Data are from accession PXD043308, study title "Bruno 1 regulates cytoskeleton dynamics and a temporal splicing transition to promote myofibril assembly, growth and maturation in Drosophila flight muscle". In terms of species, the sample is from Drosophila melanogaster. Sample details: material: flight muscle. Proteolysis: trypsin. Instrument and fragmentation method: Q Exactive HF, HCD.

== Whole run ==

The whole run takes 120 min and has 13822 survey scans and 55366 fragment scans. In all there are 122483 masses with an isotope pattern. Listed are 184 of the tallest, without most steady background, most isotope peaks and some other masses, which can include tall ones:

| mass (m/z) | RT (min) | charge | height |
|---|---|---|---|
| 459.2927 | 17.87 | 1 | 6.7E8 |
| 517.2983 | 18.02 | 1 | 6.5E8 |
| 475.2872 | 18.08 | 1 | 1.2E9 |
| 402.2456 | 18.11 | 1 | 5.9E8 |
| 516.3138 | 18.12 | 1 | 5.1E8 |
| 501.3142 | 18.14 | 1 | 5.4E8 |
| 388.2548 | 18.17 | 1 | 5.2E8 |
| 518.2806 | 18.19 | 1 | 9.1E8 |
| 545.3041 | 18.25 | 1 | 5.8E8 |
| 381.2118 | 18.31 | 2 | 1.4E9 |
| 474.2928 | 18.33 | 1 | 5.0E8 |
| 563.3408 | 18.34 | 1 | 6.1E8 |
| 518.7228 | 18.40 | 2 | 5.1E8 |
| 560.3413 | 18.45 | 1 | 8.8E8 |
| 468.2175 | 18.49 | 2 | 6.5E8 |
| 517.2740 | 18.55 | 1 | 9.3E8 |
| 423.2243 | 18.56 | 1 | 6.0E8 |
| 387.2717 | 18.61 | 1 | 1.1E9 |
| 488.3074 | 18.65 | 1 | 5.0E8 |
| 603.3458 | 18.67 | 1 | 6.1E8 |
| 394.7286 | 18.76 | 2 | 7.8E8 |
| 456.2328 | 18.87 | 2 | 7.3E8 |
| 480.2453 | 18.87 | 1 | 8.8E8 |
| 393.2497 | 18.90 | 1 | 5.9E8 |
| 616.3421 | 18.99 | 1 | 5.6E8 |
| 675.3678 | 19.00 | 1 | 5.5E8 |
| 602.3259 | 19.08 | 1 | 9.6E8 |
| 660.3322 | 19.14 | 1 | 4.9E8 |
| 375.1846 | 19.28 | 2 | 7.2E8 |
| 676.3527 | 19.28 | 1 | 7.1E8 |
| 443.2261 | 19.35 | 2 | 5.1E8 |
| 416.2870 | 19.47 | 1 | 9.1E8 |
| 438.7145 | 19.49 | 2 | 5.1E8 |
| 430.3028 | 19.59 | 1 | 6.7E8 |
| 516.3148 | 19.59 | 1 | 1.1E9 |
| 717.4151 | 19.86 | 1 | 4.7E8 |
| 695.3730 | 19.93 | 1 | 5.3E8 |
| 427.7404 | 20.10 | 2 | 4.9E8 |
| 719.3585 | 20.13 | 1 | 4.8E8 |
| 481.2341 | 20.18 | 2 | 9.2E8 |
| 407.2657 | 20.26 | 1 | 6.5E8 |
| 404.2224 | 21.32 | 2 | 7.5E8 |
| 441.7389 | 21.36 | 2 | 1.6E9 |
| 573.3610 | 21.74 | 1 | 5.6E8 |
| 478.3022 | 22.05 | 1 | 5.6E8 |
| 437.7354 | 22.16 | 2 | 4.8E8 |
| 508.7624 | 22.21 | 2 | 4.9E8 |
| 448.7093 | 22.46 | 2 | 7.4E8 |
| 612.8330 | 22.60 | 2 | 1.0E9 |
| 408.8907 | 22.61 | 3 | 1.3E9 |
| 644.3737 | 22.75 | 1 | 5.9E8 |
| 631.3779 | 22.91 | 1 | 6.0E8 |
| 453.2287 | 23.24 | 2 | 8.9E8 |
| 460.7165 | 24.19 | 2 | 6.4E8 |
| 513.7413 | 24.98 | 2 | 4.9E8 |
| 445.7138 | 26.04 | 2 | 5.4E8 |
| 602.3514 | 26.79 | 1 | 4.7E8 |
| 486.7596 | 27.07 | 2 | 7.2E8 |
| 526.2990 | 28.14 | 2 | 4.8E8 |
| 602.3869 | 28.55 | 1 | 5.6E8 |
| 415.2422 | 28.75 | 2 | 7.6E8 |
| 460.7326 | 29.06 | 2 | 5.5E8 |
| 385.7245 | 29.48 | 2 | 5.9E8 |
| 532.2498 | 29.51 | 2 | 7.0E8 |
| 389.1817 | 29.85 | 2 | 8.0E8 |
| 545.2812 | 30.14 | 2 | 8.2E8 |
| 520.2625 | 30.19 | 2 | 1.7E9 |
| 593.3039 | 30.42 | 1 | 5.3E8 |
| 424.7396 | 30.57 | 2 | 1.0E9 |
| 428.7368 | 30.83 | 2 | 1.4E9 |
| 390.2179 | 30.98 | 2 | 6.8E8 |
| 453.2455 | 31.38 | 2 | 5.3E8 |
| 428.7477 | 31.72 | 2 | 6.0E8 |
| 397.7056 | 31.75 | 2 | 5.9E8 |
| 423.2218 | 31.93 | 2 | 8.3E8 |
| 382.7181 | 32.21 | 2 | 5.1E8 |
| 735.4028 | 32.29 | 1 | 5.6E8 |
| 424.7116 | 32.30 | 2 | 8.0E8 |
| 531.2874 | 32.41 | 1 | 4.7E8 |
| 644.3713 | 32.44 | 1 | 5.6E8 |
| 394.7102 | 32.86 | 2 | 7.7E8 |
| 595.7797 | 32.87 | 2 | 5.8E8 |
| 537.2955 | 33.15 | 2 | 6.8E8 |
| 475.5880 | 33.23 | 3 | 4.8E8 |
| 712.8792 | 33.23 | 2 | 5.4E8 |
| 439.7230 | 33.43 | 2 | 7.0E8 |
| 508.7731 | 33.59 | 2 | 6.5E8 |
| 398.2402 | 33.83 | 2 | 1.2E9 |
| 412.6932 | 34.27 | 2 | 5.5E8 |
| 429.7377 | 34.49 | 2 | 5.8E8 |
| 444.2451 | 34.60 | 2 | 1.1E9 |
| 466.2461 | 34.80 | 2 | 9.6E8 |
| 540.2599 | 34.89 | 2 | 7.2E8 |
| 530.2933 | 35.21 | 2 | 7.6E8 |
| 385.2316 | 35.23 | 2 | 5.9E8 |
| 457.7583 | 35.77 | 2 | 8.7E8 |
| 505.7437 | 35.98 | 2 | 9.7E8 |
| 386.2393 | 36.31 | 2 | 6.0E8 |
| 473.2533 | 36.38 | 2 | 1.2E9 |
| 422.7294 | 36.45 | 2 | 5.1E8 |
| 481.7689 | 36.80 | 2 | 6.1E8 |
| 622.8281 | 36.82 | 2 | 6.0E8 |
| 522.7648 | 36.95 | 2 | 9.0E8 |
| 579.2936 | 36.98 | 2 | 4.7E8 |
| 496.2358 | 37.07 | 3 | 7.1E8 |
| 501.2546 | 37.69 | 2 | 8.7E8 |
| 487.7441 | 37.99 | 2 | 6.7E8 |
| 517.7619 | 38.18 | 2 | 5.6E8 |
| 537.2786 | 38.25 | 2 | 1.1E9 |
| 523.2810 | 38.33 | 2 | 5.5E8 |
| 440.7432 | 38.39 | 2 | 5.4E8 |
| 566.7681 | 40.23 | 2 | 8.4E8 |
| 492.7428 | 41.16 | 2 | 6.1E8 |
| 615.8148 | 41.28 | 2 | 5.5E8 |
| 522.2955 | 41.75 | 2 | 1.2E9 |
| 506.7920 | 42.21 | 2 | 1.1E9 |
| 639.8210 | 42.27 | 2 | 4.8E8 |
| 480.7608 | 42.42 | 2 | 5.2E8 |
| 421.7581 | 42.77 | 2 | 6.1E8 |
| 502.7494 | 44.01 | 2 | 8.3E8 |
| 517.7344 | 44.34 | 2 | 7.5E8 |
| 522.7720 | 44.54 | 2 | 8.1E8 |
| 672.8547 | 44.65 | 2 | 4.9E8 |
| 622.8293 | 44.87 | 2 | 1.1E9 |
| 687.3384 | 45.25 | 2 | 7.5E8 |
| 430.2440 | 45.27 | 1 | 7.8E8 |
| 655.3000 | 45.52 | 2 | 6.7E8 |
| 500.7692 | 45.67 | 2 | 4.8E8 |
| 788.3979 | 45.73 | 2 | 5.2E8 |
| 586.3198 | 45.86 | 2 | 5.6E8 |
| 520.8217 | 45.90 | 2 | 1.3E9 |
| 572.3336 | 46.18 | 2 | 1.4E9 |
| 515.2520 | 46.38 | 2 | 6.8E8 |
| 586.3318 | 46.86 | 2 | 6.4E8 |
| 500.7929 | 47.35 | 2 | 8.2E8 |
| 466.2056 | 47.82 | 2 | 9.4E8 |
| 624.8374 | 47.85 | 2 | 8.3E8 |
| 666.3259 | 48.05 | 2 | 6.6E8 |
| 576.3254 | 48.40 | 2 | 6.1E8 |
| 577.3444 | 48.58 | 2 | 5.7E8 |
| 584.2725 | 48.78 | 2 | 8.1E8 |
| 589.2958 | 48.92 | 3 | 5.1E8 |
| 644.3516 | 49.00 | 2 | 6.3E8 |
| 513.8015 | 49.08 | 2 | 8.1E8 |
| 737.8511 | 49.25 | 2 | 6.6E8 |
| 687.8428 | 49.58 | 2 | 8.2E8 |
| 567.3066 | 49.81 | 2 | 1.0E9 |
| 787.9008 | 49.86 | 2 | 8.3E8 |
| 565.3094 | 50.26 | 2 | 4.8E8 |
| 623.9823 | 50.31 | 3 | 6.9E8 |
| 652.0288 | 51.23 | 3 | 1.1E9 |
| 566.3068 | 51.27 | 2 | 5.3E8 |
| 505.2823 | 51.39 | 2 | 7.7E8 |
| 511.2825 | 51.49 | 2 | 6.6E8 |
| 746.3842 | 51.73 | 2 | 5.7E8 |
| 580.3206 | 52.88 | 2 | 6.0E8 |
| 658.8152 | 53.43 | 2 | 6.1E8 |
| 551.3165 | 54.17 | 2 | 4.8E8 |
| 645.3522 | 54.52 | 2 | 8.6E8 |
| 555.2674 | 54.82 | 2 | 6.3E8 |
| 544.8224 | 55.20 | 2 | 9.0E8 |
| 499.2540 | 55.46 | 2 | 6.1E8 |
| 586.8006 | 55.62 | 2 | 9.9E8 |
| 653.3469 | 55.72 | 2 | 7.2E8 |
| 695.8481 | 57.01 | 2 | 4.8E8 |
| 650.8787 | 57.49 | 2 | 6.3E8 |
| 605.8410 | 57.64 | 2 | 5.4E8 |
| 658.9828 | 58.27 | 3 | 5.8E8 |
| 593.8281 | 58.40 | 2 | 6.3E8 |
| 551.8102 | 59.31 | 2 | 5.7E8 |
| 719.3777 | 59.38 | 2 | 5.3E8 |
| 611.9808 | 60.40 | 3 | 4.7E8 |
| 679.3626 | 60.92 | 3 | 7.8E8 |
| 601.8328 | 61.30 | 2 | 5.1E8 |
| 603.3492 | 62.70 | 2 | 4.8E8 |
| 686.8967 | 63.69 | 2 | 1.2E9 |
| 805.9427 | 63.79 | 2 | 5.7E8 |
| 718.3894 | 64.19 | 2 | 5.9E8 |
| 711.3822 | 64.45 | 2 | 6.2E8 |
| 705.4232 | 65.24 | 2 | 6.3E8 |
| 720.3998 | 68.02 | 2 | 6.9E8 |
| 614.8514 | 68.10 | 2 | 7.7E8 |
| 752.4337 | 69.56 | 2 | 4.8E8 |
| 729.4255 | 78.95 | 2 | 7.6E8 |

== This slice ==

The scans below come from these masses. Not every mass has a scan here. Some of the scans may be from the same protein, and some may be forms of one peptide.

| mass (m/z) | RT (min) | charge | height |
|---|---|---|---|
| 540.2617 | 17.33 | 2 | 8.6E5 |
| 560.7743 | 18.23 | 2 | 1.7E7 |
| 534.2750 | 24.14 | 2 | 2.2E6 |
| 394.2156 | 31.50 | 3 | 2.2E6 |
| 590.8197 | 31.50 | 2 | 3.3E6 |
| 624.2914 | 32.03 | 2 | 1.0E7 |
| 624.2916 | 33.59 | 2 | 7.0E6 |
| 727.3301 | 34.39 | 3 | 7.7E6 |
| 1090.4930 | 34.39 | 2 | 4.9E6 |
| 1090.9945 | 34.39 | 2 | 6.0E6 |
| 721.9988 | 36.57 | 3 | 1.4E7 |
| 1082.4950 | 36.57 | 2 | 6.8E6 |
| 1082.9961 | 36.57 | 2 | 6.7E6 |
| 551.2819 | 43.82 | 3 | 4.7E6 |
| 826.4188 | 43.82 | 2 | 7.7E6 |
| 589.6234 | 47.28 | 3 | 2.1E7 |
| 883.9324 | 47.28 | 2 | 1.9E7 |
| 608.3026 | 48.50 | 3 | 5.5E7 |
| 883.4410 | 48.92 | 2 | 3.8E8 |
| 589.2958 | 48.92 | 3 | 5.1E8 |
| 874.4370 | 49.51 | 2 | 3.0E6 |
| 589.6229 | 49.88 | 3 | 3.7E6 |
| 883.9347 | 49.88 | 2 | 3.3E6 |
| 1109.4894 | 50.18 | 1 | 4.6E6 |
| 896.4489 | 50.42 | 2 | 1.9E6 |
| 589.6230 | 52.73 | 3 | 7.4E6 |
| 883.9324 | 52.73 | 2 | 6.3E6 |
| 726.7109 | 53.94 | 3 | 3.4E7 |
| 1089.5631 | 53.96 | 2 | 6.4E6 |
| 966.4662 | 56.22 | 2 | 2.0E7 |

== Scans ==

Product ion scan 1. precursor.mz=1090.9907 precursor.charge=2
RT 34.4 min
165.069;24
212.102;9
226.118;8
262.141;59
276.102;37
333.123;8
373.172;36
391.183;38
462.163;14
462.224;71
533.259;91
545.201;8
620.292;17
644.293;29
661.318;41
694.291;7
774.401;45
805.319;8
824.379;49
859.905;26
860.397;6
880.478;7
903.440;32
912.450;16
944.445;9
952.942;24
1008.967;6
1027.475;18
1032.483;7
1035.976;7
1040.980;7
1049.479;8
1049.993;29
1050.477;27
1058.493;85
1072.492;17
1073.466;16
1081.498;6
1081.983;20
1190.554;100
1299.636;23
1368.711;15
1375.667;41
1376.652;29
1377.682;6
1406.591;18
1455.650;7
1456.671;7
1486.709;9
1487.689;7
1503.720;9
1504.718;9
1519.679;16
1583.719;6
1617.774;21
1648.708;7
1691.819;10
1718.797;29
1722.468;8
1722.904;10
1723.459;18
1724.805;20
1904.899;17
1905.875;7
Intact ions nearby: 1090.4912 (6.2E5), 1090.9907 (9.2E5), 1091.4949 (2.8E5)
Peptide call: M(+15.99)QGETNQK(+58.01)TGEELQAAEDK
Confidence in the match: 0.75
From: Myosin heavy chain, muscle (Mhc, P05661), if the peptide is right
Labelled peaks: b2-CH4SO 212.102, y2 262.141, b2 276.102, b3 333.123, y3-H2O 373.172, y3 391.183, b4 462.163, y4 462.224, y5 533.259, b5-H2O 545.201, y6-NH3 644.293, y6 661.318, y7 774.401, b7 805.319, y15++ 860.397, y8 903.440, y17-H2O++ 944.445, y18-NH3++ 1008.967, y9 1032.483, y10-NH3 1072.492, precursor-H2O++ 1081.983, y11 1190.554, y12 1376.652, y13-H2O 1486.709, y13-NH3 1487.689, y13 1504.718, b14 1648.708, y17 1905.875

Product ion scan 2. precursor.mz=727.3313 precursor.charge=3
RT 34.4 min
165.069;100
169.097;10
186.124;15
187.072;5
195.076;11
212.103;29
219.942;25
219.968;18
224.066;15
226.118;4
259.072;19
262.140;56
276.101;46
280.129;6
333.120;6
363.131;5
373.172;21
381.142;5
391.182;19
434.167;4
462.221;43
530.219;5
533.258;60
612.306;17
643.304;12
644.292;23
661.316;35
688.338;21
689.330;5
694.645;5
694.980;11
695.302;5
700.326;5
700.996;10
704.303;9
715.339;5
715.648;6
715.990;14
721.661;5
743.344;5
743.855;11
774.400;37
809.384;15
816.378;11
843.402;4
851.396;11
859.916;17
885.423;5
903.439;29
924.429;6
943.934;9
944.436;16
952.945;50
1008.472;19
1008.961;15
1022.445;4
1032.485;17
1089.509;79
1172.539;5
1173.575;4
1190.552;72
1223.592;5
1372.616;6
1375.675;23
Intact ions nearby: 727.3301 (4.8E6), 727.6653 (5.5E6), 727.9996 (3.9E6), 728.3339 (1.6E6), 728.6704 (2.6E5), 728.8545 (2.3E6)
Peptide call: M(+15.99)QGETNQK(+57.02)TGEELQAAEDK
Confidence in the match: 0.90
From: Myosin heavy chain, muscle (Mhc, P05661)
Labelled peaks: int(GE) 187.072, b2-CH4SO 212.103, b2-NH3 259.072, y2 262.140, b2 276.101, b3 333.120, y3-H2O 373.172, y3 391.182, y4 462.221, y5 533.258, y6-H2O 643.304, y6-NH3 644.292, y6 661.316, y12++ 688.338, precursor-NH3+++ 721.661, y13-NH3++ 743.855, y7 774.400, y14++ 809.384, y15-NH3++ 851.396, y15++ 859.916, y8-H2O 885.423, y8 903.439, y16++ 924.429, y17-H2O++ 943.934, y17-NH3++ 944.436, y17++ 952.945, y18-NH3++ 1008.472, y9 1032.485, y10 1089.509, y11-H2O 1172.539, y11 1190.552, y12 1375.675

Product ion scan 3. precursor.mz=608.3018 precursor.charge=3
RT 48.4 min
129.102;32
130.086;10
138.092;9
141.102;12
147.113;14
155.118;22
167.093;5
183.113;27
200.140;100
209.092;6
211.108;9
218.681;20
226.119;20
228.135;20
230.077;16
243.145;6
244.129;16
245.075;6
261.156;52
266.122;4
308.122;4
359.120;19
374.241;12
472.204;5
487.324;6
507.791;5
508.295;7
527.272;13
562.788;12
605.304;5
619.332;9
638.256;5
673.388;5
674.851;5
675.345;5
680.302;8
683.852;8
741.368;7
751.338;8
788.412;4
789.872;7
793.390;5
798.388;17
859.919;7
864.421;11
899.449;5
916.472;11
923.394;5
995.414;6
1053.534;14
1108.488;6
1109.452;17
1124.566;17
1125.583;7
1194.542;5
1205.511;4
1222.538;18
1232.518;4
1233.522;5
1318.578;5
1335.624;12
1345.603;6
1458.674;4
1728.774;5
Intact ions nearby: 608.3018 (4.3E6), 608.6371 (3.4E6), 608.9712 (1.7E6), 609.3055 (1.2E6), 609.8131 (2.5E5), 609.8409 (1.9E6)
Peptide call: NLNDEIAHQDE(+57.02)LINK
Confidence in the match: 0.75
From: Myosin heavy chain, muscle (Mhc, P05661), if the peptide is right
Labelled peaks: y1-H2O 129.102, y1-NH3 130.086, y1 147.113, a2 200.140, b2-NH3 211.108, b2 228.135, int(ND) 230.077, y2-H2O 243.145, y2-NH3 244.129, int(DE) 245.075, y2 261.156, int(NDE) 359.120, y3 374.241, int(LNDE) 472.204, y4 487.324, y8++ 527.272, y9++ 562.788, y10++ 619.332, y5 673.388, y11-H2O++ 674.851, y11-NH3++ 675.345, y11++ 683.852, y12++ 741.368, y6 788.412, y13-NH3++ 789.872, y13++ 798.388, y7-NH3 899.449, y7 916.472, y8 1053.534, y9 1124.566, b11-H2O 1318.578

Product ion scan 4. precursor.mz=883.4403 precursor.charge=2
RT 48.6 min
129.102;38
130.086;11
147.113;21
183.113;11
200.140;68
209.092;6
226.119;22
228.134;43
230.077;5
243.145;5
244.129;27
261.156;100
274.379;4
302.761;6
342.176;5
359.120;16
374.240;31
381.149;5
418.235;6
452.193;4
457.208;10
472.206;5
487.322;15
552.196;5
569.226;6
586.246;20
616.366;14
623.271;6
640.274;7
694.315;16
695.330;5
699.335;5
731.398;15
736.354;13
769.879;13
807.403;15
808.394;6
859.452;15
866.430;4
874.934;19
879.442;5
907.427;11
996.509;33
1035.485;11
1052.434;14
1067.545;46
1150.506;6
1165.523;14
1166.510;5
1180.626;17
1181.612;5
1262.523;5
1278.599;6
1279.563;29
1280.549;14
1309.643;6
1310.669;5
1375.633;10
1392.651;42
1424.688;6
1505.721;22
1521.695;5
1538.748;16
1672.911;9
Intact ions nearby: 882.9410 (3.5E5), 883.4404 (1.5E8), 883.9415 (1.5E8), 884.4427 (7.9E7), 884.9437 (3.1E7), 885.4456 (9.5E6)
Peptide call: NLNDEIAHQDELINK
Confidence in the match: 0.99
From: Myosin heavy chain, muscle (Mhc, P05661)
Labelled peaks: y1-H2O 129.102, y1-NH3 130.086, y1 147.113, a2 200.140, b2 228.134, int(ND) 230.077, y2-H2O 243.145, y2-NH3 244.129, y2 261.156, b3 342.176, int(NDE) 359.120, y3 374.240, int(HQD) 381.149, b4 457.208, int(LNDE) 472.206, y4 487.322, b5-NH3 569.226, b5 586.246, y5 616.366, b11++ 640.274, b6 699.335, y6 731.398, y13++ 769.879, y7 859.452, precursor-NH3++ 874.934, b8 907.427, y8 996.509, b9 1035.485, y9 1067.545, b10 1150.506, y10 1180.626, b11-NH3 1262.523, b11 1279.563, b12 1392.651, y12 1424.688, b13 1505.721, y13 1538.748

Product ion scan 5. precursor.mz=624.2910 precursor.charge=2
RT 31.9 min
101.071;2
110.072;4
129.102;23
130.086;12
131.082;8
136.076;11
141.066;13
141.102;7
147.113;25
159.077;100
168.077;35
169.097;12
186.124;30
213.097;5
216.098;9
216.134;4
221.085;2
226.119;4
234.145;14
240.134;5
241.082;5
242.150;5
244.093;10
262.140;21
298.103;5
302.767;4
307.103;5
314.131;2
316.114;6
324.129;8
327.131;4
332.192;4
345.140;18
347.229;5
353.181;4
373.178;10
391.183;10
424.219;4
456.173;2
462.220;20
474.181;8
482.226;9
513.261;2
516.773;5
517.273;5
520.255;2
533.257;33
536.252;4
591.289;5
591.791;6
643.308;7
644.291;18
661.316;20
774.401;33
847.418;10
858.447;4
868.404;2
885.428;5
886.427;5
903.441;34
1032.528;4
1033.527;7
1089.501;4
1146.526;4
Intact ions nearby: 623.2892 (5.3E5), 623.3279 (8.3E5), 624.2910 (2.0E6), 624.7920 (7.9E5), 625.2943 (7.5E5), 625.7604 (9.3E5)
Relative to scan 2, the neutral mass is about 932.40 Da lighter. Shared peaks include scan 2's y2, y3, y4, y5, y6, y7 and y8.
Peptide call: TGE(+57.02)ELQAAEDK
Confidence in the match: 0.50
Close rivals: (+57.02)-TGEELQAAEDK - 0.35
From: Myosin heavy chain, muscle (Mhc, P05661)
Labelled peaks for the first candidate: immonium Q 101.071, y1-H2O 129.102, y1-NH3 130.086, a2 131.082, b2-H2O 141.066, y1 147.113, b2 159.077, int(GE(+57.02)-CO) 216.098, int(LQ) 242.150, int(GE(+57.02)) 244.093, y2 262.140, int(E(+57.02)E-H2O) 298.103, int(E(+57.02)E) 316.114, b3-H2O 327.131, b3 345.140, y3 391.183, b4-H2O 456.173, y4 462.220, b4 474.181, y5 533.257, y9-H2O++ 536.252, y6-H2O 643.308, y6-NH3 644.291, y6 661.316, y7 774.401, y8-H2O 885.428, y8-H2O iso1 886.427, y8 903.441, y9 1089.501, y10 1146.526

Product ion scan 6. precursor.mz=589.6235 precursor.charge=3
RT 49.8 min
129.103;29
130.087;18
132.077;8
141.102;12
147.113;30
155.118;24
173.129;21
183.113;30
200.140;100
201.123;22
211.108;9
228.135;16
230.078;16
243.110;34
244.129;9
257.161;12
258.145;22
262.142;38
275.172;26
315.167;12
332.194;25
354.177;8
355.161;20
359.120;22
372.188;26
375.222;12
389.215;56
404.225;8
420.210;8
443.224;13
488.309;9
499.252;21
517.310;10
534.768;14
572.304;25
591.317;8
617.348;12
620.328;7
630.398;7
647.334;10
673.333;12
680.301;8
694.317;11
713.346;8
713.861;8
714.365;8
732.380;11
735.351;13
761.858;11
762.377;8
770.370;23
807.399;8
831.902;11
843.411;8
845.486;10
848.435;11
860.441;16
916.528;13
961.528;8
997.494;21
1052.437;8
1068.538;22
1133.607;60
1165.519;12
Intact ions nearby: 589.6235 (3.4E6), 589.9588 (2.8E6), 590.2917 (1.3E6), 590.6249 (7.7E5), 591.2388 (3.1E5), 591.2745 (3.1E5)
Relative to scan 4, this peptide measures about 0.98 Da heavier. The peaks in common include that scan's b2 and y1. Shifted by that mass: scan 4's y2 to 262.142, y3 to 375.222, y4 to 488.309, y5 to 617.348, y6 to 732.380.
Peptide call: NLNDEIAHQDELIN(+0.98)K
Confidence in the match: 0.99
From: Myosin heavy chain, muscle (Mhc, P05661)
Labelled peaks: y1-H2O 129.103, y1-NH3 130.087, y1 147.113, a2 200.140, b2-NH3 211.108, b2 228.135, y2-H2O 244.129, y2 262.142, int(NDE) 359.120, y3 375.222, y4 488.309, y8++ 499.252, y9++ 534.768, y10++ 591.317, y5 617.348, y12++ 713.346, y6-H2O 714.365, y6 732.380, y13-NH3++ 761.858, b7 770.370, y7-NH3 843.411, y7 860.441, y8 997.494, y9 1068.538

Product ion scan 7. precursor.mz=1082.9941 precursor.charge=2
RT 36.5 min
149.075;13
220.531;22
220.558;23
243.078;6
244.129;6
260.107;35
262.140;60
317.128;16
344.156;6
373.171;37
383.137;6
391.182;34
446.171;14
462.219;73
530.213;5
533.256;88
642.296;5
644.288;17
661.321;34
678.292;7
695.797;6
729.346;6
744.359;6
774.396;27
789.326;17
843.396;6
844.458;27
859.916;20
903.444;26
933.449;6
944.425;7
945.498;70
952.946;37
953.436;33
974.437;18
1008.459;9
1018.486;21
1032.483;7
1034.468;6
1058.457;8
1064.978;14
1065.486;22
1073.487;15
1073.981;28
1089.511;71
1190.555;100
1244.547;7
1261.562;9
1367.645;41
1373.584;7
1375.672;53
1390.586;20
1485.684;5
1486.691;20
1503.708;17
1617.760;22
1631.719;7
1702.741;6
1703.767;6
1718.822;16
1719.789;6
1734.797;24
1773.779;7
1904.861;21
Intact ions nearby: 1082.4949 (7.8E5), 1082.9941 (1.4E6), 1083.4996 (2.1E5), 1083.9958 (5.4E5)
Against scan 2, the neutral mass is about 15.00 Da lighter. The peaks in common include that scan's y4, y5, y6, y7, y8, y9, y10 and y11.
Peptide call: MQGETNQK(+58.01)TGEELQAAEDK
Confidence in the match: 0.75
From: Myosin heavy chain, muscle (Mhc, P05661), if the peptide is right
Labelled peaks: b2-NH3 243.078, y2-H2O 244.129, b2 260.107, y2 262.140, b3 317.128, int(TNQ) 344.156, y3-H2O 373.171, y3 391.182, b4 446.171, y4 462.219, y5 533.256, y6-NH3 644.288, y6 661.321, y7 774.396, b7 789.326, y8 903.444, y17-H2O++ 944.425, y17++ 953.436, y18-H2O++ 1008.459, y9 1032.483, b9-H2O 1058.457, precursor-H2O++ 1073.981, y10 1089.511, y11 1190.555, y13-H2O 1486.691, b15 1703.767, y15 1719.789

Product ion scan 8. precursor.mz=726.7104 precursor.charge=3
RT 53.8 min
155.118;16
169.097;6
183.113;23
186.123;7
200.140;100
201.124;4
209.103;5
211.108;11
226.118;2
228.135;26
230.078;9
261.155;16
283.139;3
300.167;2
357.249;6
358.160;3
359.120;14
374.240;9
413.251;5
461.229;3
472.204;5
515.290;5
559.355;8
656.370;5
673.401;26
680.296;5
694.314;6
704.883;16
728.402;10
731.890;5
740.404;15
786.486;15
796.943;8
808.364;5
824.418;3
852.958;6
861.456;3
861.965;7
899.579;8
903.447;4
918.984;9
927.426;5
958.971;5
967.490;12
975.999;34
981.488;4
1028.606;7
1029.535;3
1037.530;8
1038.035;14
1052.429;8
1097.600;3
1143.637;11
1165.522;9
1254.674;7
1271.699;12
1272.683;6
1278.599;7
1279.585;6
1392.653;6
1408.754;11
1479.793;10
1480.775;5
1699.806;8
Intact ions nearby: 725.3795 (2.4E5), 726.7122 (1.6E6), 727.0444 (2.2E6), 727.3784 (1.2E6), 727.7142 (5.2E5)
Compared with scan 4, this peptide measures about 412.24 Da heavier. The peaks in common include scan 4's b2, b12, y2 and y3. Moved by the same mass: that scan's y1 to 559.355 (y4 here), y4 to 899.579 (y7 here), y5 to 1028.606 (y8 here), y6 to 1143.637 (y9 here), y7 to 1271.699 (y10 here).
Peptide call: NLNDEIAHQDELINK(+57.02)LNK
Confidence in the match: 0.90
From: Myosin heavy chain, muscle (Mhc, P05661)
Labelled peaks: a2 200.140, int(AH) 209.103, b2-NH3 211.108, b2 228.135, int(ND) 230.078, y2 261.155, int(NK(+57.02)) 300.167, int(DEI) 358.160, int(NDE) 359.120, y3 374.240, int(INK(+57.02)) 413.251, int(LNDE) 472.204, y4 559.355, y5-NH3 656.370, y5 673.401, y11++ 704.883, y12-NH3++ 731.890, y12++ 740.404, y6 786.486, y13++ 796.943, y14-NH3++ 852.958, y14++ 861.456, y7 899.579, y15++ 918.984, y16-NH3++ 967.490, y16++ 975.999, y8 1028.606, y9 1143.637, y10-NH3 1254.674, y10 1271.699, b12 1392.653, y11 1408.754, y12 1479.793

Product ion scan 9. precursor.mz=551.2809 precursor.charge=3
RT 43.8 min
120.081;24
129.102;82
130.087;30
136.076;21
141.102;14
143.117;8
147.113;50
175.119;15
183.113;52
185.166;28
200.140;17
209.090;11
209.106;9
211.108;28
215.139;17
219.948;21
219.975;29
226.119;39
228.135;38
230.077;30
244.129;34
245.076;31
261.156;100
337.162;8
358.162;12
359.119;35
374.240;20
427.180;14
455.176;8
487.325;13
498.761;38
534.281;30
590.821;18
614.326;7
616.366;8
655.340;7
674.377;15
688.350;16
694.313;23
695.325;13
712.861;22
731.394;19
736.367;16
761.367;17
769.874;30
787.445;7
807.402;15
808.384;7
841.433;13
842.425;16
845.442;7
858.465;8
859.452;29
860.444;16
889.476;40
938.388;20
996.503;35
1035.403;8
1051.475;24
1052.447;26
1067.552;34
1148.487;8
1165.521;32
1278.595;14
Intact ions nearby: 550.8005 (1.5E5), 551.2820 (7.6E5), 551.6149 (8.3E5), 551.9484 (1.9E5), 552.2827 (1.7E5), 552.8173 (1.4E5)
Relative to scan 4, the neutral mass is about 114.05 Da lighter. Shared peaks include scan 4's y3, y4, y5, y6, y7, y8, y9 and y13++. Moved by the same mass: that scan's b3 to 228.135 (b2 here), b11 to 1165.521 (b10 here), b12 to 1278.595 (b11 here).
Peptide call: LNDEIAHQDELINK
Confidence in the match: 0.99
From: Myosin heavy chain, muscle (Mhc, P05661)
Labelled peaks: y1-H2O 129.102, y1-NH3 130.087, y1 147.113, a2 200.140, int(AH) 209.106, b2-NH3 211.108, b2 228.135, int(ND) 230.077, y2-NH3 244.129, int(DE) 245.076, y2 261.156, int(AHQ) 337.162, int(DEI) 358.162, int(NDE) 359.119, y3 374.240, b4-NH3 455.176, y4 487.325, y8++ 498.761, y9++ 534.281, y10++ 590.821, y5 616.366, y11++ 655.340, y12++ 712.861, y6 731.394, y13-NH3++ 761.367, y13++ 769.874, y7-H2O 841.433, y7-NH3 842.425, y7 859.452, y8 996.503, y9 1067.552, b10-NH3 1148.487, b10 1165.521, b11 1278.595

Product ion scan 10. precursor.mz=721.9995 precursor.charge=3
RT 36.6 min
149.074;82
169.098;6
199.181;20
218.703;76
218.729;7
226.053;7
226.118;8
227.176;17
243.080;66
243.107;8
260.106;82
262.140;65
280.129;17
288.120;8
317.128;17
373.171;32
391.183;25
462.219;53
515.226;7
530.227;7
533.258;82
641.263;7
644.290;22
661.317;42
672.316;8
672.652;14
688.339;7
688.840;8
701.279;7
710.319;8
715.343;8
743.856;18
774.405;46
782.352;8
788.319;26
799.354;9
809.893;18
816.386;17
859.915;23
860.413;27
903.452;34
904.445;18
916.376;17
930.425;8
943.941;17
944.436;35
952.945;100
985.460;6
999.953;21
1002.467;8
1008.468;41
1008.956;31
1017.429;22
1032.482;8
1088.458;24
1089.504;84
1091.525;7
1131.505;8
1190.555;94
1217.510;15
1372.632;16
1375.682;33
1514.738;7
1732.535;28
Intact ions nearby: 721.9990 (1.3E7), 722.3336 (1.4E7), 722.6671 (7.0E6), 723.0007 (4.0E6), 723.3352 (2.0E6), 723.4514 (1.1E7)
Compared with scan 2, this peptide measures about 16.00 Da lighter. Shared peaks include scan 2's y8, y9, y10, y11, y12, y12++, y15++ and y17++. Moved by the same mass: scan 2's b2 to 260.106, b3 to 317.128.
Peptide call: MQGETNQK(+57.02)TGEELQAAEDK
Confidence in the match: 0.90
From: Myosin heavy chain, muscle (Mhc, P05661)
Labelled peaks: b2-NH3 243.080, int(NQ) 243.107, b2 260.106, y2 262.140, int(GET) 288.120, b3 317.128, y3-H2O 373.171, y3 391.183, y4 462.219, y5 533.258, y6-NH3 644.290, y6 661.317, y12++ 688.339, y12++ iso1 688.840, y13-NH3++ 743.856, y7 774.405, y15++ 859.915, y15++ iso1 860.413, y8 903.452, y17-H2O++ 943.941, y17-NH3++ 944.436, y17++ 952.945, y18-NH3++ 1008.468, y9 1032.482, y10 1089.504, y11 1190.555, y12 1375.682

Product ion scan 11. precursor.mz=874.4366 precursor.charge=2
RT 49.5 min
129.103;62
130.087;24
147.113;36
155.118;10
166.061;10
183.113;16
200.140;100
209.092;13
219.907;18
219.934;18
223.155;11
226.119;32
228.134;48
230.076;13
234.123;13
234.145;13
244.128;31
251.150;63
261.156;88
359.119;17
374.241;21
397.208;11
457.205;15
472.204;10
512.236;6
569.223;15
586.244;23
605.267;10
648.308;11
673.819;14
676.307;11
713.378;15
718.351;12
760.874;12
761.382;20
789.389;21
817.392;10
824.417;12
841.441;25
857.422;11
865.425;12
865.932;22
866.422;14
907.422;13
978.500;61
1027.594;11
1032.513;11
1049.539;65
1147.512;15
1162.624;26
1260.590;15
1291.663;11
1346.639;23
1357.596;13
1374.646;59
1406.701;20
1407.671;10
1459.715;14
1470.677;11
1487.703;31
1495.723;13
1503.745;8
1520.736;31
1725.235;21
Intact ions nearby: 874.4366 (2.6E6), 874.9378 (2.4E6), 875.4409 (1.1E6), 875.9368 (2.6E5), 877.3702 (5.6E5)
Against scan 4, the neutral mass is about 18.01 Da lighter. The peaks in common include that scan's b2, b4, b5, b8, y1, y2 and y3. Shifted by that mass: that scan's b13 to 1487.703, y6 to 713.378, y7 to 841.441, y8 to 978.500, y9 to 1049.539.
Peptide call: NLNDEIAHQD(-18.01)ELINK
Confidence in the match: 0.70
Close rivals: NLNDEIAHQDE(-18.01)LINK - 0.20
From: Myosin heavy chain, muscle (Mhc, P05661)
Labelled peaks for the first candidate: y1-H2O 129.103, y1-NH3 130.087, y1 147.113, a2 200.140, b2 228.134, int(ND) 230.076, y2-NH3 244.128, y2 261.156, int(NDE) 359.119, y3 374.241, b4 457.205, int(LNDE) 472.204, b5-NH3 569.223, b5 586.244, y6 713.378, y13++ 760.874, y13++ iso1 761.382, y7-NH3 824.417, y7 841.441, precursor-H2O++ 865.425, precursor-NH3++ 865.932, b8 907.422, y8 978.500, y9-NH3 1032.513, y9 1049.539, y10 1162.624, y11 1291.663, b12-NH3 1357.596, y12 1406.701, a13 1459.715, b13-NH3 1470.677, b13 1487.703, y13 1520.736

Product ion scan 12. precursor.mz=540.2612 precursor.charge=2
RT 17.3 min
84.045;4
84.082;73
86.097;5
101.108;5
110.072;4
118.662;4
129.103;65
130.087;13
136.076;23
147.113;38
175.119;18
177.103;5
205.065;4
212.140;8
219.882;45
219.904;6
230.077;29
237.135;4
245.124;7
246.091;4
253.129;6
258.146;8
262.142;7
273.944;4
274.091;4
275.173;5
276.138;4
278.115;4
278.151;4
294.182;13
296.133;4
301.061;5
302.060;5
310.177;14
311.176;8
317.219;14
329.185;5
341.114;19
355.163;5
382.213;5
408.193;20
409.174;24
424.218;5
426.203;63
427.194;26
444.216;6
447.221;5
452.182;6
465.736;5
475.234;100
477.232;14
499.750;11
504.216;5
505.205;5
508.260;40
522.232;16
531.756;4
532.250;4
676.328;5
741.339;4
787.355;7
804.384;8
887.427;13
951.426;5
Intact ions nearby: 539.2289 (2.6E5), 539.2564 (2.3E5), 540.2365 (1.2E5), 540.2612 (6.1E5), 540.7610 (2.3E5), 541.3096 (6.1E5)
Peptide call: KM(+15.99)QGETNQK
Confidence in the match: 0.90
From: Myosin heavy chain, muscle (Mhc, P05661)
Labelled peaks: immonium E-H2O 84.045, immonium K-NH3 84.082, a1 101.108, y1-H2O 129.103, y1-NH3 130.087, y1 147.113, b2-CH4SO 212.140, y2-NH3 258.146, y2 275.173, b2 276.138, precursor-CH4SO++ 508.260, precursor-NH3++ 531.756, y6 676.328, y7 804.384, y8-CH4SO 887.427, y8 951.426

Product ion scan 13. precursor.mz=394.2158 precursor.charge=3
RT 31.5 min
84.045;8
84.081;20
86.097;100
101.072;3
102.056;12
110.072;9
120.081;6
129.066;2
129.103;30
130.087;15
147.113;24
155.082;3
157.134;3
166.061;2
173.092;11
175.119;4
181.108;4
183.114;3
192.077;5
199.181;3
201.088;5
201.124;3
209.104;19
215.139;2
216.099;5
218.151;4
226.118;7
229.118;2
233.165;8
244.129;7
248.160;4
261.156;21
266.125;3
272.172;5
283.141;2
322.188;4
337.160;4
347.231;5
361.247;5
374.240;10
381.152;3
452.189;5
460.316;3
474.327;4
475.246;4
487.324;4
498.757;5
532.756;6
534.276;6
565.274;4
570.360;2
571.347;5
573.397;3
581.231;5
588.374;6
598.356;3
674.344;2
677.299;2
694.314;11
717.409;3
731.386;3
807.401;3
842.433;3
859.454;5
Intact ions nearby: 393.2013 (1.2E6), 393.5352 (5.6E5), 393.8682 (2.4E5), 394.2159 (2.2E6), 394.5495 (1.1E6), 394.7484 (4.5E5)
Relative to scan 9, this peptide measures about 471.20 Da lighter. The peaks in common include scan 9's y1, y2, y3, y4, y6, y7, y8++ and y9++. Moved by the same mass: scan 9's b10 to 694.314 (b6 here), b11 to 807.401 (b7 here).
Peptide call: IAHQDELINK
Confidence in the match: 0.99
From: Myosin heavy chain, muscle (Mhc, P05661)
Labelled peaks: immonium E-H2O 84.045, immonium K-NH3 84.081, immonium L/I 86.097, immonium Q 101.072, immonium E 102.056, immonium H 110.072, y1-H2O 129.103, y1-NH3 130.087, y1 147.113, a2 157.134, int(AH-CO) 181.108, int(AH) 209.104, y2-NH3 244.129, y2 261.156, int(HQ) 266.125, b5++ 283.141, b3 322.188, int(AHQ) 337.160, y3 374.240, int(HQD) 381.152, int(AHQD) 452.189, y4 487.324, y8++ 498.757, y9++ 534.276, b5 565.274, y5-H2O 598.356, b6 694.314, y6 731.386, b7 807.401, y7-NH3 842.433, y7 859.454

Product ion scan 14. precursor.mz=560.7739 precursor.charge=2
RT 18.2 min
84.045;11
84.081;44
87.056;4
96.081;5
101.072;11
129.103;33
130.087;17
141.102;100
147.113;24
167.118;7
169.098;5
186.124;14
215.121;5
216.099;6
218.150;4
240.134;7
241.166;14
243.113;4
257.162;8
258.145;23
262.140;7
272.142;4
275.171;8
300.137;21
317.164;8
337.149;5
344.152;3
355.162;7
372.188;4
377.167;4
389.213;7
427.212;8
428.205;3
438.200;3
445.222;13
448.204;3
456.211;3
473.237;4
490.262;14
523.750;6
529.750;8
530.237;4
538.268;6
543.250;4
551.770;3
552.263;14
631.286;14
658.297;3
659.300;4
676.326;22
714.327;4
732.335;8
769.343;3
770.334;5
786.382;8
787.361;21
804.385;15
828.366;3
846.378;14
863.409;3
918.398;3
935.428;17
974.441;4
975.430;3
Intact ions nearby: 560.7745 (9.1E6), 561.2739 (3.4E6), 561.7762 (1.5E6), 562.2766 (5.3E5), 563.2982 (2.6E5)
Peptide call: (+57.02)-KMQGETNQK
Confidence in the match: 0.45
Close rivals: K(+57.02)MQGETNQK - 0.45
From: Myosin heavy chain, muscle (Mhc, P05661)
Labelled peaks for the first candidate: immonium E-H2O 84.045, immonium K-NH3 84.081, immonium N 87.056, immonium Q 101.072, y1-H2O 129.103, y1-NH3 130.087, y1 147.113, b1 186.124, int(TN) 216.099, b4-NH3++ 243.113, y2-H2O 257.162, y2-NH3 258.145, y2 275.171, b2-NH3 300.137, b2 317.164, y3-NH3 372.188, y3 389.213, b3-H2O 427.212, b3 445.222, y4-NH3 473.237, y4 490.262, precursor-H2O++ 551.770, precursor-NH3++ 552.263, b5 631.286, y6-NH3 659.300, y6 676.326, b6-H2O 714.327, b6 732.335, y7-H2O 786.382, y7-NH3 787.361, y7 804.385, b7-H2O 828.366, b7 846.378, y8-NH3 918.398, y8 935.428, b8 974.441

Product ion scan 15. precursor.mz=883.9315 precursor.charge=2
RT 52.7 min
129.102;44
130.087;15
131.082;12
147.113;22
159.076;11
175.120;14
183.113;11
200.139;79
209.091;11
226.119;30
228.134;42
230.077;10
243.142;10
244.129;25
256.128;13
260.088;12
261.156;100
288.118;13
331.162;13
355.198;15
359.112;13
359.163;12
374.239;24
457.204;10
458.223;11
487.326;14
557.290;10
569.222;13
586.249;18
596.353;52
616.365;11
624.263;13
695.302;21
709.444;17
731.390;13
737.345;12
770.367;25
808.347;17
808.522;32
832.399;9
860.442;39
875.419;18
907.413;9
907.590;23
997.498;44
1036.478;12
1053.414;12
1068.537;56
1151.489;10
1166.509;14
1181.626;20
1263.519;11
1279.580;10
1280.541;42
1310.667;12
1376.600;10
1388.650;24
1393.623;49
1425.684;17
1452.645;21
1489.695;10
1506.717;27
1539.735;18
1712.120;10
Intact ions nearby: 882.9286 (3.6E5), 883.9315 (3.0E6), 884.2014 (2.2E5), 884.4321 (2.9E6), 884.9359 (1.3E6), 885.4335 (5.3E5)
Same neutral mass as scan 6, in a different charge state, but 3 min later. A modification may sit on another residue here, which would move the fragments between the two sites. Recurring here: scan 6's b2, b7, y1, y7, y8 and y9.
Peptide call: NLNDEIAHQ(+0.98)DELINK
Confidence in the match: 0.99
From: Myosin heavy chain, muscle (Mhc, P05661)
Labelled peaks: y1-H2O 129.102, y1-NH3 130.087, y1 147.113, a2 200.139, b2 228.134, int(ND) 230.077, y2-NH3 244.129, y2 261.156, y3 374.239, b4 457.204, y4 487.326, b5-NH3 569.222, b5 586.249, y5 616.365, y6 731.390, b7 770.367, y7 860.442, precursor-NH3++ 875.419, b8 907.413, y8 997.498, b9 1036.478, y9 1068.537, b10 1151.489, y10 1181.626, b11-NH3 1263.519, b11 1280.541, y11 1310.667, b12-NH3 1376.600, b12 1393.623, y12 1425.684, b13-NH3 1489.695, b13 1506.717, y13 1539.735

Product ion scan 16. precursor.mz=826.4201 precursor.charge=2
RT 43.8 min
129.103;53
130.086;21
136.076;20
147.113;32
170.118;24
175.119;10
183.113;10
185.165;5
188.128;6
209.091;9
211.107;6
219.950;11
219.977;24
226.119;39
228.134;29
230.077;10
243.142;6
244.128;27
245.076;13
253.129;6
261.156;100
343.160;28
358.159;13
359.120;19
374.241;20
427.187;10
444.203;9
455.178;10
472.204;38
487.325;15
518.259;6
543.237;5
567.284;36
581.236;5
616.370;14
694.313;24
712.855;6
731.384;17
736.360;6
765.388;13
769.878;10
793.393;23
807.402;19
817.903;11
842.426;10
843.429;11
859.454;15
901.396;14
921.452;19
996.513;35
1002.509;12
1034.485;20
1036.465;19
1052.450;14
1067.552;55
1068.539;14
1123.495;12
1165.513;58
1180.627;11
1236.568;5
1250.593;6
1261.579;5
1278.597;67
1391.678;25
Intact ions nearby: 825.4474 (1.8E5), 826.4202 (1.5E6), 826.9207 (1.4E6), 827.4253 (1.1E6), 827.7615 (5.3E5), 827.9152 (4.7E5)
Same neutral mass as scan 9, at another charge and at about the same time. Shared peaks include that scan's y3, y4, y5, y7, y8, y9, y12++ and y13++.
Peptide call: LNDEIAHQDELINK
Confidence in the match: 0.99
From: Myosin heavy chain, muscle (Mhc, P05661)
Labelled peaks: y1-H2O 129.103, y1-NH3 130.086, y1 147.113, b2-NH3 211.107, b2 228.134, int(ND) 230.077, y2-NH3 244.128, int(DE) 245.076, y2 261.156, b3 343.160, int(DEI) 358.159, int(NDE) 359.120, y3 374.241, b4-NH3 455.178, b4 472.204, y4 487.325, b5-H2O 567.284, y5 616.370, y12++ 712.855, a7 765.388, y13++ 769.878, b7 793.393, precursor-NH3++ 817.903, y7-NH3 842.426, y7-NH3 iso1 843.429, y7 859.454, b8 921.452, y8 996.513, b9 1036.465, y9 1067.552, b10 1165.513, y10 1180.627, b11-NH3 1261.579, b11 1278.597, b12 1391.678

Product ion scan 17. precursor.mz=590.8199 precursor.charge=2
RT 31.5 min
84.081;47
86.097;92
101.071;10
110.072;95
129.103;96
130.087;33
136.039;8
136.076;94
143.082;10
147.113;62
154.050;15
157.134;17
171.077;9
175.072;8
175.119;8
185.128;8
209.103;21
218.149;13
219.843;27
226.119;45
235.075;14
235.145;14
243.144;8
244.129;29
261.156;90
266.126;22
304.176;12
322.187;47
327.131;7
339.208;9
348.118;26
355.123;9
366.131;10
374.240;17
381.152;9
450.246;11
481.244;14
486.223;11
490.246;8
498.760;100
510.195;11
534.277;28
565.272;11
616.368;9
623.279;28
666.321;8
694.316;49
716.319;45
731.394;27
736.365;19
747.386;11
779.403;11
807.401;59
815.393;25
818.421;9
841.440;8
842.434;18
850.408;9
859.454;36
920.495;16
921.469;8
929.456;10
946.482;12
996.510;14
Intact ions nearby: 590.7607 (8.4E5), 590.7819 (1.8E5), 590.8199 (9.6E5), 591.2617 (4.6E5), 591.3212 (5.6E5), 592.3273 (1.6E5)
The same neutral mass as scan 13, at another charge and at about the same time. Recurring here: scan 13's b7, y1, y2, y3, y6, y7, y8++ and y9++.
Peptide call: IAHQDELINK
Confidence in the match: 0.99
From: Myosin heavy chain, muscle (Mhc, P05661)
Labelled peaks: immonium K-NH3 84.081, immonium L/I 86.097, immonium Q 101.071, immonium H 110.072, y1-H2O 129.103, y1-NH3 130.087, y1 147.113, a2 157.134, b2 185.128, int(AH) 209.103, y2-H2O 243.144, y2-NH3 244.129, y2 261.156, int(HQ) 266.126, b3-H2O 304.176, b3 322.187, y3 374.240, int(HQD) 381.152, b4 450.246, int(QDEL) 486.223, y8-NH3++ 490.246, y8++ 498.760, int(HQDE) 510.195, y9++ 534.277, b5 565.272, y5 616.368, a6 666.321, b6 694.316, y6 731.394, a7 779.403, b7 807.401, y7-H2O 841.440, y7-NH3 842.434, y7 859.454, y8 996.510

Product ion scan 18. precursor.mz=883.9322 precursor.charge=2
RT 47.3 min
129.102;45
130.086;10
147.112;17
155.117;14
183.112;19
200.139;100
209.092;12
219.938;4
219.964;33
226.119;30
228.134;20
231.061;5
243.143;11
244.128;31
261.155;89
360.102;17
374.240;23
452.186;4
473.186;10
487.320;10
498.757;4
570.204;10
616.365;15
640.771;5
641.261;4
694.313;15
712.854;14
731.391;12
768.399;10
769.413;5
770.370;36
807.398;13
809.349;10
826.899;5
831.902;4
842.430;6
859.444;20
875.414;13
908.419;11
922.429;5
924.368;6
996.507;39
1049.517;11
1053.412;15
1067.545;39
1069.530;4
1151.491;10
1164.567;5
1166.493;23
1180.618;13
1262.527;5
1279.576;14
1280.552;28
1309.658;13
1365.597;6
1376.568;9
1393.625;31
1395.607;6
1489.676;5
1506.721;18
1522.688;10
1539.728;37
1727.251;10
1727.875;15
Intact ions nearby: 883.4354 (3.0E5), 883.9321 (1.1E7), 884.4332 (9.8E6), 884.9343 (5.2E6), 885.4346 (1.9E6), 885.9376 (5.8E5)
Same precursor as scan 15, but 5 min earlier. A modification may sit on another residue here, which would move the fragments between the two sites. Recurring here: scan 15's b13, y1, y2, y3, y4, y5, y6 and y13.
Peptide call: NLN(+0.98)DEIAHQDELINK
Confidence in the match: 0.99
From: Myosin heavy chain, muscle (Mhc, P05661)
Labelled peaks: y1-H2O 129.102, y1-NH3 130.086, y1 147.112, a2 200.139, b2 228.134, int(N(+0.98)D) 231.061, y2-H2O 243.143, y2-NH3 244.128, y2 261.155, int(N(+0.98)DE) 360.102, y3 374.240, int(AHQD) 452.186, int(LN(+0.98)DE) 473.186, y4 487.320, y8++ 498.757, b5-NH3 570.204, y5 616.365, b11++ 640.771, y12++ 712.854, y6 731.391, y13++ 770.370, y14++ 826.899, y7-NH3 842.430, y7 859.444, precursor-NH3++ 875.414, b8 908.419, y8 996.507, y9 1067.545, b10 1151.491, y10 1180.618, b11-H2O 1262.527, b11 1280.552, y11 1309.658, b12 1393.625, b13-NH3 1489.676, b13 1506.721, y13-NH3 1522.688, y13 1539.728

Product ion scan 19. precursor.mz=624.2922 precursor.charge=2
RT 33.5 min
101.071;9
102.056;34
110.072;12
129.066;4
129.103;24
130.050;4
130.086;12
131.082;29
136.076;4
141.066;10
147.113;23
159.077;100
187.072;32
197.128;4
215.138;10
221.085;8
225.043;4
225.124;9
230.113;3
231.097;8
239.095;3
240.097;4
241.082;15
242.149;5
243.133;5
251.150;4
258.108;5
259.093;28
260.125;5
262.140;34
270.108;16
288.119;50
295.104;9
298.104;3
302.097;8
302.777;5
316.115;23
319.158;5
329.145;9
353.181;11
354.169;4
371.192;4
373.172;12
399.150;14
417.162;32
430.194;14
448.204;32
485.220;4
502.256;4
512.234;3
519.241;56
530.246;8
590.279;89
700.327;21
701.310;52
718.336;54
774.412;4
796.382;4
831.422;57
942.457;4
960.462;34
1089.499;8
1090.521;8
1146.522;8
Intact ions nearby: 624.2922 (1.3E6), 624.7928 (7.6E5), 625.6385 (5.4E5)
Peptide call: TGEELQAAE(+57.02)DK
Confidence in the match: 0.70
From: Myosin heavy chain, muscle (Mhc, P05661), if the peptide is right
Labelled peaks: immonium Q 101.071, immonium E 102.056, y1-H2O 129.103, y1-NH3 130.086, a2 131.082, b2-H2O 141.066, y1 147.113, b2 159.077, int(GE) 187.072, int(EL-CO) 215.138, int(EL-H2O) 225.124, int(AE(+57.02)-CO) 230.113, int(EE-CO) 231.097, int(AE(+57.02)-H2O) 240.097, int(EE-H2O) 241.082, int(LQ) 242.149, int(EL) 243.133, int(AE(+57.02)) 258.108, int(EE) 259.093, a3 260.125, y2 262.140, b3-H2O 270.108, b3 288.119, int(GEE-H2O) 298.104, int(E(+57.02)D) 302.097, int(GEE) 316.115, int(AAE(+57.02)) 329.145, int(ELQ-H2O) 353.181, int(ELQ) 371.192, b4-H2O 399.150, b4 417.162, y3-H2O 430.194, y3 448.204, b5-H2O 512.234, y4 519.241, b5 530.246, y5 590.279, y6-H2O 700.327, y6-NH3 701.310, y6 718.336, y7 831.422, y8-H2O 942.457, y8 960.462, y9 1089.499, y10 1146.522

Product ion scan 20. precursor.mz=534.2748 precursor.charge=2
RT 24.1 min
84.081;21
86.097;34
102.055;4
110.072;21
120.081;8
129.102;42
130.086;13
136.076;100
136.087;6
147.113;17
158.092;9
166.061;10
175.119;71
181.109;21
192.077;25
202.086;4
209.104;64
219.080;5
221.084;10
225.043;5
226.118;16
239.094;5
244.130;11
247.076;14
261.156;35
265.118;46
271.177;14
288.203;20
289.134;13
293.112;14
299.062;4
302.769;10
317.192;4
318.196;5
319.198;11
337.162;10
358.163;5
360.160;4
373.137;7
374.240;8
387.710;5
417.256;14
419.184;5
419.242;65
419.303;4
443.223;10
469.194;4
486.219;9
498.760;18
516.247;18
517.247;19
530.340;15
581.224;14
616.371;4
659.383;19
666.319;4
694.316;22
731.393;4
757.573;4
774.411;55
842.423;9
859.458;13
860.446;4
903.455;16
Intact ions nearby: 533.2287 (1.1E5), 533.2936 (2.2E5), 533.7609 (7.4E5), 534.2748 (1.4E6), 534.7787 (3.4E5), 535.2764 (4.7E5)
Against scan 17, this peptide measures about 113.09 Da lighter. The peaks in common include that scan's y1, y2, y3, y5, y6, y7 and y8++. Shifted by that mass: that scan's b3 to 209.104 (b2 here), b4 to 337.162 (b3 here), b7 to 694.316 (b6 here).
Peptide call: AHQDELINK
Confidence in the match: 0.99
From: Myosin heavy chain, muscle (Mhc, P05661)
Labelled peaks: immonium K-NH3 84.081, immonium L/I 86.097, immonium E 102.055, immonium H 110.072, y1-H2O 129.102, y1-NH3 130.086, y1 147.113, a2 181.109, b2 209.104, y2-NH3 244.130, y2 261.156, b3 337.162, int(DEL) 358.163, int(QDE) 373.137, y3 374.240, int(QDEL) 486.219, y8++ 498.760, y5 616.371, a6 666.319, b6 694.316, y6 731.393, y7-NH3 842.423, y7 859.458

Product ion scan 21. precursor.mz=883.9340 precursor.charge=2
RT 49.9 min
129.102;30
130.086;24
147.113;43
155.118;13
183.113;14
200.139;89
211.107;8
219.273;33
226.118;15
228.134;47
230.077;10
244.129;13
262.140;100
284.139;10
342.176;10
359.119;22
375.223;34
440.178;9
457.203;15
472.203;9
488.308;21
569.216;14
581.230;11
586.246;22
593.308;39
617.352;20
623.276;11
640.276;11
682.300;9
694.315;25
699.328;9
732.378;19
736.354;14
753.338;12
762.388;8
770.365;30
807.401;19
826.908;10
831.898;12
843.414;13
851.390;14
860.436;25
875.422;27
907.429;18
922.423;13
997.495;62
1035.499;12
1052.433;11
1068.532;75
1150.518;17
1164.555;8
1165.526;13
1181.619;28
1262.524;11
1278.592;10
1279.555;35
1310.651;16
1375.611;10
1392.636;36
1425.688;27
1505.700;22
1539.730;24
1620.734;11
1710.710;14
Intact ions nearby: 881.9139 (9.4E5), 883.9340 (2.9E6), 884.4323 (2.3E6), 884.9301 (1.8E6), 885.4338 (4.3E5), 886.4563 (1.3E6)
Same precursor as scan 18, but 3 min later. A modification may sit on another residue here, which would move the fragments between the two sites. Recurring here: scan 18's b2, y1, y13 and y14++.
Peptide call: NLNDEIAHQDELIN(+0.98)K
Confidence in the match: 0.99
From: Myosin heavy chain, muscle (Mhc, P05661)
Labelled peaks: y1-H2O 129.102, y1-NH3 130.086, y1 147.113, a2 200.139, b2-NH3 211.107, b2 228.134, int(ND) 230.077, y2-H2O 244.129, y2 262.140, b3 342.176, int(NDE) 359.119, y3 375.223, b4-NH3 440.178, b4 457.203, int(LNDE) 472.203, y4 488.308, b5-NH3 569.216, b5 586.246, y5 617.352, b11++ 640.276, b6-NH3 682.300, b6 699.328, y6 732.378, b7-NH3 753.338, b7 770.365, y14++ 826.908, y7-NH3 843.414, y7 860.436, precursor-NH3++ 875.422, b8 907.429, y8 997.495, b9 1035.499, y9 1068.532, b10 1150.518, y10 1181.619, b11-NH3 1262.524, b11 1279.555, y11 1310.651, b12-NH3 1375.611, b12 1392.636, y12 1425.688, y13 1539.730, b14 1620.734

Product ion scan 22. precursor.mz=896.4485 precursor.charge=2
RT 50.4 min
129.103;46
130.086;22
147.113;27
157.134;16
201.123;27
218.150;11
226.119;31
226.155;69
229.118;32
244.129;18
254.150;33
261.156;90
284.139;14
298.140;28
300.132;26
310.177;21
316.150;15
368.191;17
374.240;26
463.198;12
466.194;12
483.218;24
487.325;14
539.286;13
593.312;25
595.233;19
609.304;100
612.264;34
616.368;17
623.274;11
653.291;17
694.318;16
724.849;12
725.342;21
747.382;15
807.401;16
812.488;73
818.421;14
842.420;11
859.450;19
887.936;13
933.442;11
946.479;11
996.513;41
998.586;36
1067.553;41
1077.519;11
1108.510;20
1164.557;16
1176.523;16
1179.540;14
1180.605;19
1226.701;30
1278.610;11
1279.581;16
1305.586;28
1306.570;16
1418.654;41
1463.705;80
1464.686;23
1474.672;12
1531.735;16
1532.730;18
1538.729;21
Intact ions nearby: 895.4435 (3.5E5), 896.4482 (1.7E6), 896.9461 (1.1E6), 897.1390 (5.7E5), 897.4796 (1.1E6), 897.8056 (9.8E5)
Compared with scan 4, this peptide measures about 26.02 Da heavier. The peaks in common include that scan's y2, y3, y4, y5, y7, y8, y9 and y13. Moved by the same mass: scan 4's b2 to 254.150, b3 to 368.191, b4 to 483.218, b5 to 612.264, b6 to 725.342.
Peptide call: (+26.02)-NLNDEIAHQDELINK
Confidence in the match: 0.80
From: Myosin heavy chain, muscle (Mhc, P05661), if the peptide is right
Labelled peaks: y1-H2O 129.103, y1-NH3 130.086, y1 147.113, a2 226.155, y2-NH3 244.129, b2 254.150, y2 261.156, b3 368.191, y3 374.240, b4-NH3 466.194, b4 483.218, y4 487.325, b5-NH3 595.233, b5 612.264, y5 616.368, b11++ 653.291, b6 725.342, y7-NH3 842.420, y7 859.450, precursor-NH3++ 887.936, b8 933.442, y8 996.513, y9 1067.553, b10 1176.523, b11 1305.586, b12 1418.654, b13 1531.735, b13 iso1 1532.730, y13 1538.729

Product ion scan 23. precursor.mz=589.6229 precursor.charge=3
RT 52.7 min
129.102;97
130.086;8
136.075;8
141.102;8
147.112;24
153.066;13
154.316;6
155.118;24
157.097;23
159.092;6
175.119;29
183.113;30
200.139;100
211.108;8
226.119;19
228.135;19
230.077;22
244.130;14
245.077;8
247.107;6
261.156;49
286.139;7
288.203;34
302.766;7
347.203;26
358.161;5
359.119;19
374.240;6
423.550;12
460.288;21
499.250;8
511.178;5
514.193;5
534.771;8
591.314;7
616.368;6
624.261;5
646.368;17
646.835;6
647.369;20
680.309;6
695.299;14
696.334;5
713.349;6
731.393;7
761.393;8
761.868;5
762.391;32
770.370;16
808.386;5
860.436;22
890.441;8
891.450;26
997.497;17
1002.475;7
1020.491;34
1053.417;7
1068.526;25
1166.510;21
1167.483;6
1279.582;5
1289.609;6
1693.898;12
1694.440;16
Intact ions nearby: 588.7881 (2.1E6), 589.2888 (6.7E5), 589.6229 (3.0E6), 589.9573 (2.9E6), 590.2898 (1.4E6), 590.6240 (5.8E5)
The same neutral mass as scan 15, in a different charge state and at about the same time. Shared peaks include that scan's y1, y2, y3, y5, y6, y7, y8 and y9.
Peptide call: NLNDEIAHQ(+0.98)DELINK
Confidence in the match: 0.99
From: Myosin heavy chain, muscle (Mhc, P05661)
Labelled peaks: y1-H2O 129.102, y1-NH3 130.086, y1 147.112, a2 200.139, b2-NH3 211.108, b2 228.135, y2-NH3 244.130, y2 261.156, int(DEI) 358.161, int(NDE) 359.119, y3 374.240, y8++ 499.250, int(HQ(+0.98)DE) 511.178, y9++ 534.771, y10++ 591.314, y5 616.368, y11-H2O++ 646.835, y12++ 713.349, y6 731.393, b7 770.370, y7 860.436, y8 997.497, y9 1068.526

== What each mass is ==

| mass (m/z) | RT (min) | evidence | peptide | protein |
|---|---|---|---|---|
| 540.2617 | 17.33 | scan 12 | KM(+15.99)QGETNQK | Mhc |
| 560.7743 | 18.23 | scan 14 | (+57.02)-KMQGETNQK (site uncertain) | Mhc |
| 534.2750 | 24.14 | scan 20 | AHQDELINK | Mhc |
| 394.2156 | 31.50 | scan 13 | IAHQDELINK | Mhc |
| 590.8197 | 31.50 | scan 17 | IAHQDELINK | Mhc |
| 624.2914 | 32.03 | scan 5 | TGE(+57.02)ELQAAEDK (site uncertain) | Mhc |
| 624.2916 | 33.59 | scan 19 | TGEELQAAE(+57.02)DK (uncertain) | Mhc, if the peptide is right |
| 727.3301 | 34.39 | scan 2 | M(+15.99)QGETNQK(+57.02)TGEELQAAEDK | Mhc |
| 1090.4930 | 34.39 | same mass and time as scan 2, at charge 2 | M(+15.99)QGETNQK(+57.02)TGEELQAAEDK | Mhc |
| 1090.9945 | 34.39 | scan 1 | M(+15.99)QGETNQK(+58.01)TGEELQAAEDK (uncertain) | Mhc, if the peptide is right |
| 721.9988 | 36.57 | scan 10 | MQGETNQK(+57.02)TGEELQAAEDK | Mhc |
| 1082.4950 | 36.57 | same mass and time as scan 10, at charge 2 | MQGETNQK(+57.02)TGEELQAAEDK | Mhc |
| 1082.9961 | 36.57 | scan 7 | MQGETNQK(+58.01)TGEELQAAEDK (uncertain) | Mhc, if the peptide is right |
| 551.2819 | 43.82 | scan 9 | LNDEIAHQDELINK | Mhc |
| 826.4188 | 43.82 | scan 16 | LNDEIAHQDELINK | Mhc |
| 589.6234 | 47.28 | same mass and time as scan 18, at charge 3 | NLN(+0.98)DEIAHQDELINK | Mhc |
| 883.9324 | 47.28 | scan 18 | NLN(+0.98)DEIAHQDELINK | Mhc |
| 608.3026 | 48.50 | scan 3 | NLNDEIAHQDE(+57.02)LINK (uncertain) | Mhc, if the peptide is right |
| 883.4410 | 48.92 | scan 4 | NLNDEIAHQDELINK | Mhc |
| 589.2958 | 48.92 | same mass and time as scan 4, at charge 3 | NLNDEIAHQDELINK | Mhc |
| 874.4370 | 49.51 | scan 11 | NLNDEIAHQD(-18.01)ELINK (site uncertain) | Mhc |
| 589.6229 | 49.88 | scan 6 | NLNDEIAHQDELIN(+0.98)K | Mhc |
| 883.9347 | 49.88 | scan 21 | NLNDEIAHQDELIN(+0.98)K | Mhc |
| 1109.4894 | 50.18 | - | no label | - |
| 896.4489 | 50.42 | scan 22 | (+26.02)-NLNDEIAHQDELINK (uncertain) | Mhc, if the peptide is right |
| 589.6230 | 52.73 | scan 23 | NLNDEIAHQ(+0.98)DELINK | Mhc |
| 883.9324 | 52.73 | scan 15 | NLNDEIAHQ(+0.98)DELINK | Mhc |
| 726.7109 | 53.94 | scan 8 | NLNDEIAHQDELINK(+57.02)LNK | Mhc |
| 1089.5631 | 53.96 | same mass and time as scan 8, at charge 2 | NLNDEIAHQDELINK(+57.02)LNK | Mhc |
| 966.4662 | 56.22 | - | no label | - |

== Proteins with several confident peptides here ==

- Scans 2, 4, 5, 6, 8, 9, 10, 11, 12, 13, 14, 15, 16, 17, 18, 20, 21 and 23: 8 peptides of Myosin heavy chain, muscle (Mhc, P05661). These scans cover residues 976-993 and 996-1015 of its 1962 residues. Scans 1, 3, 7, 19 and 22 may belong here too.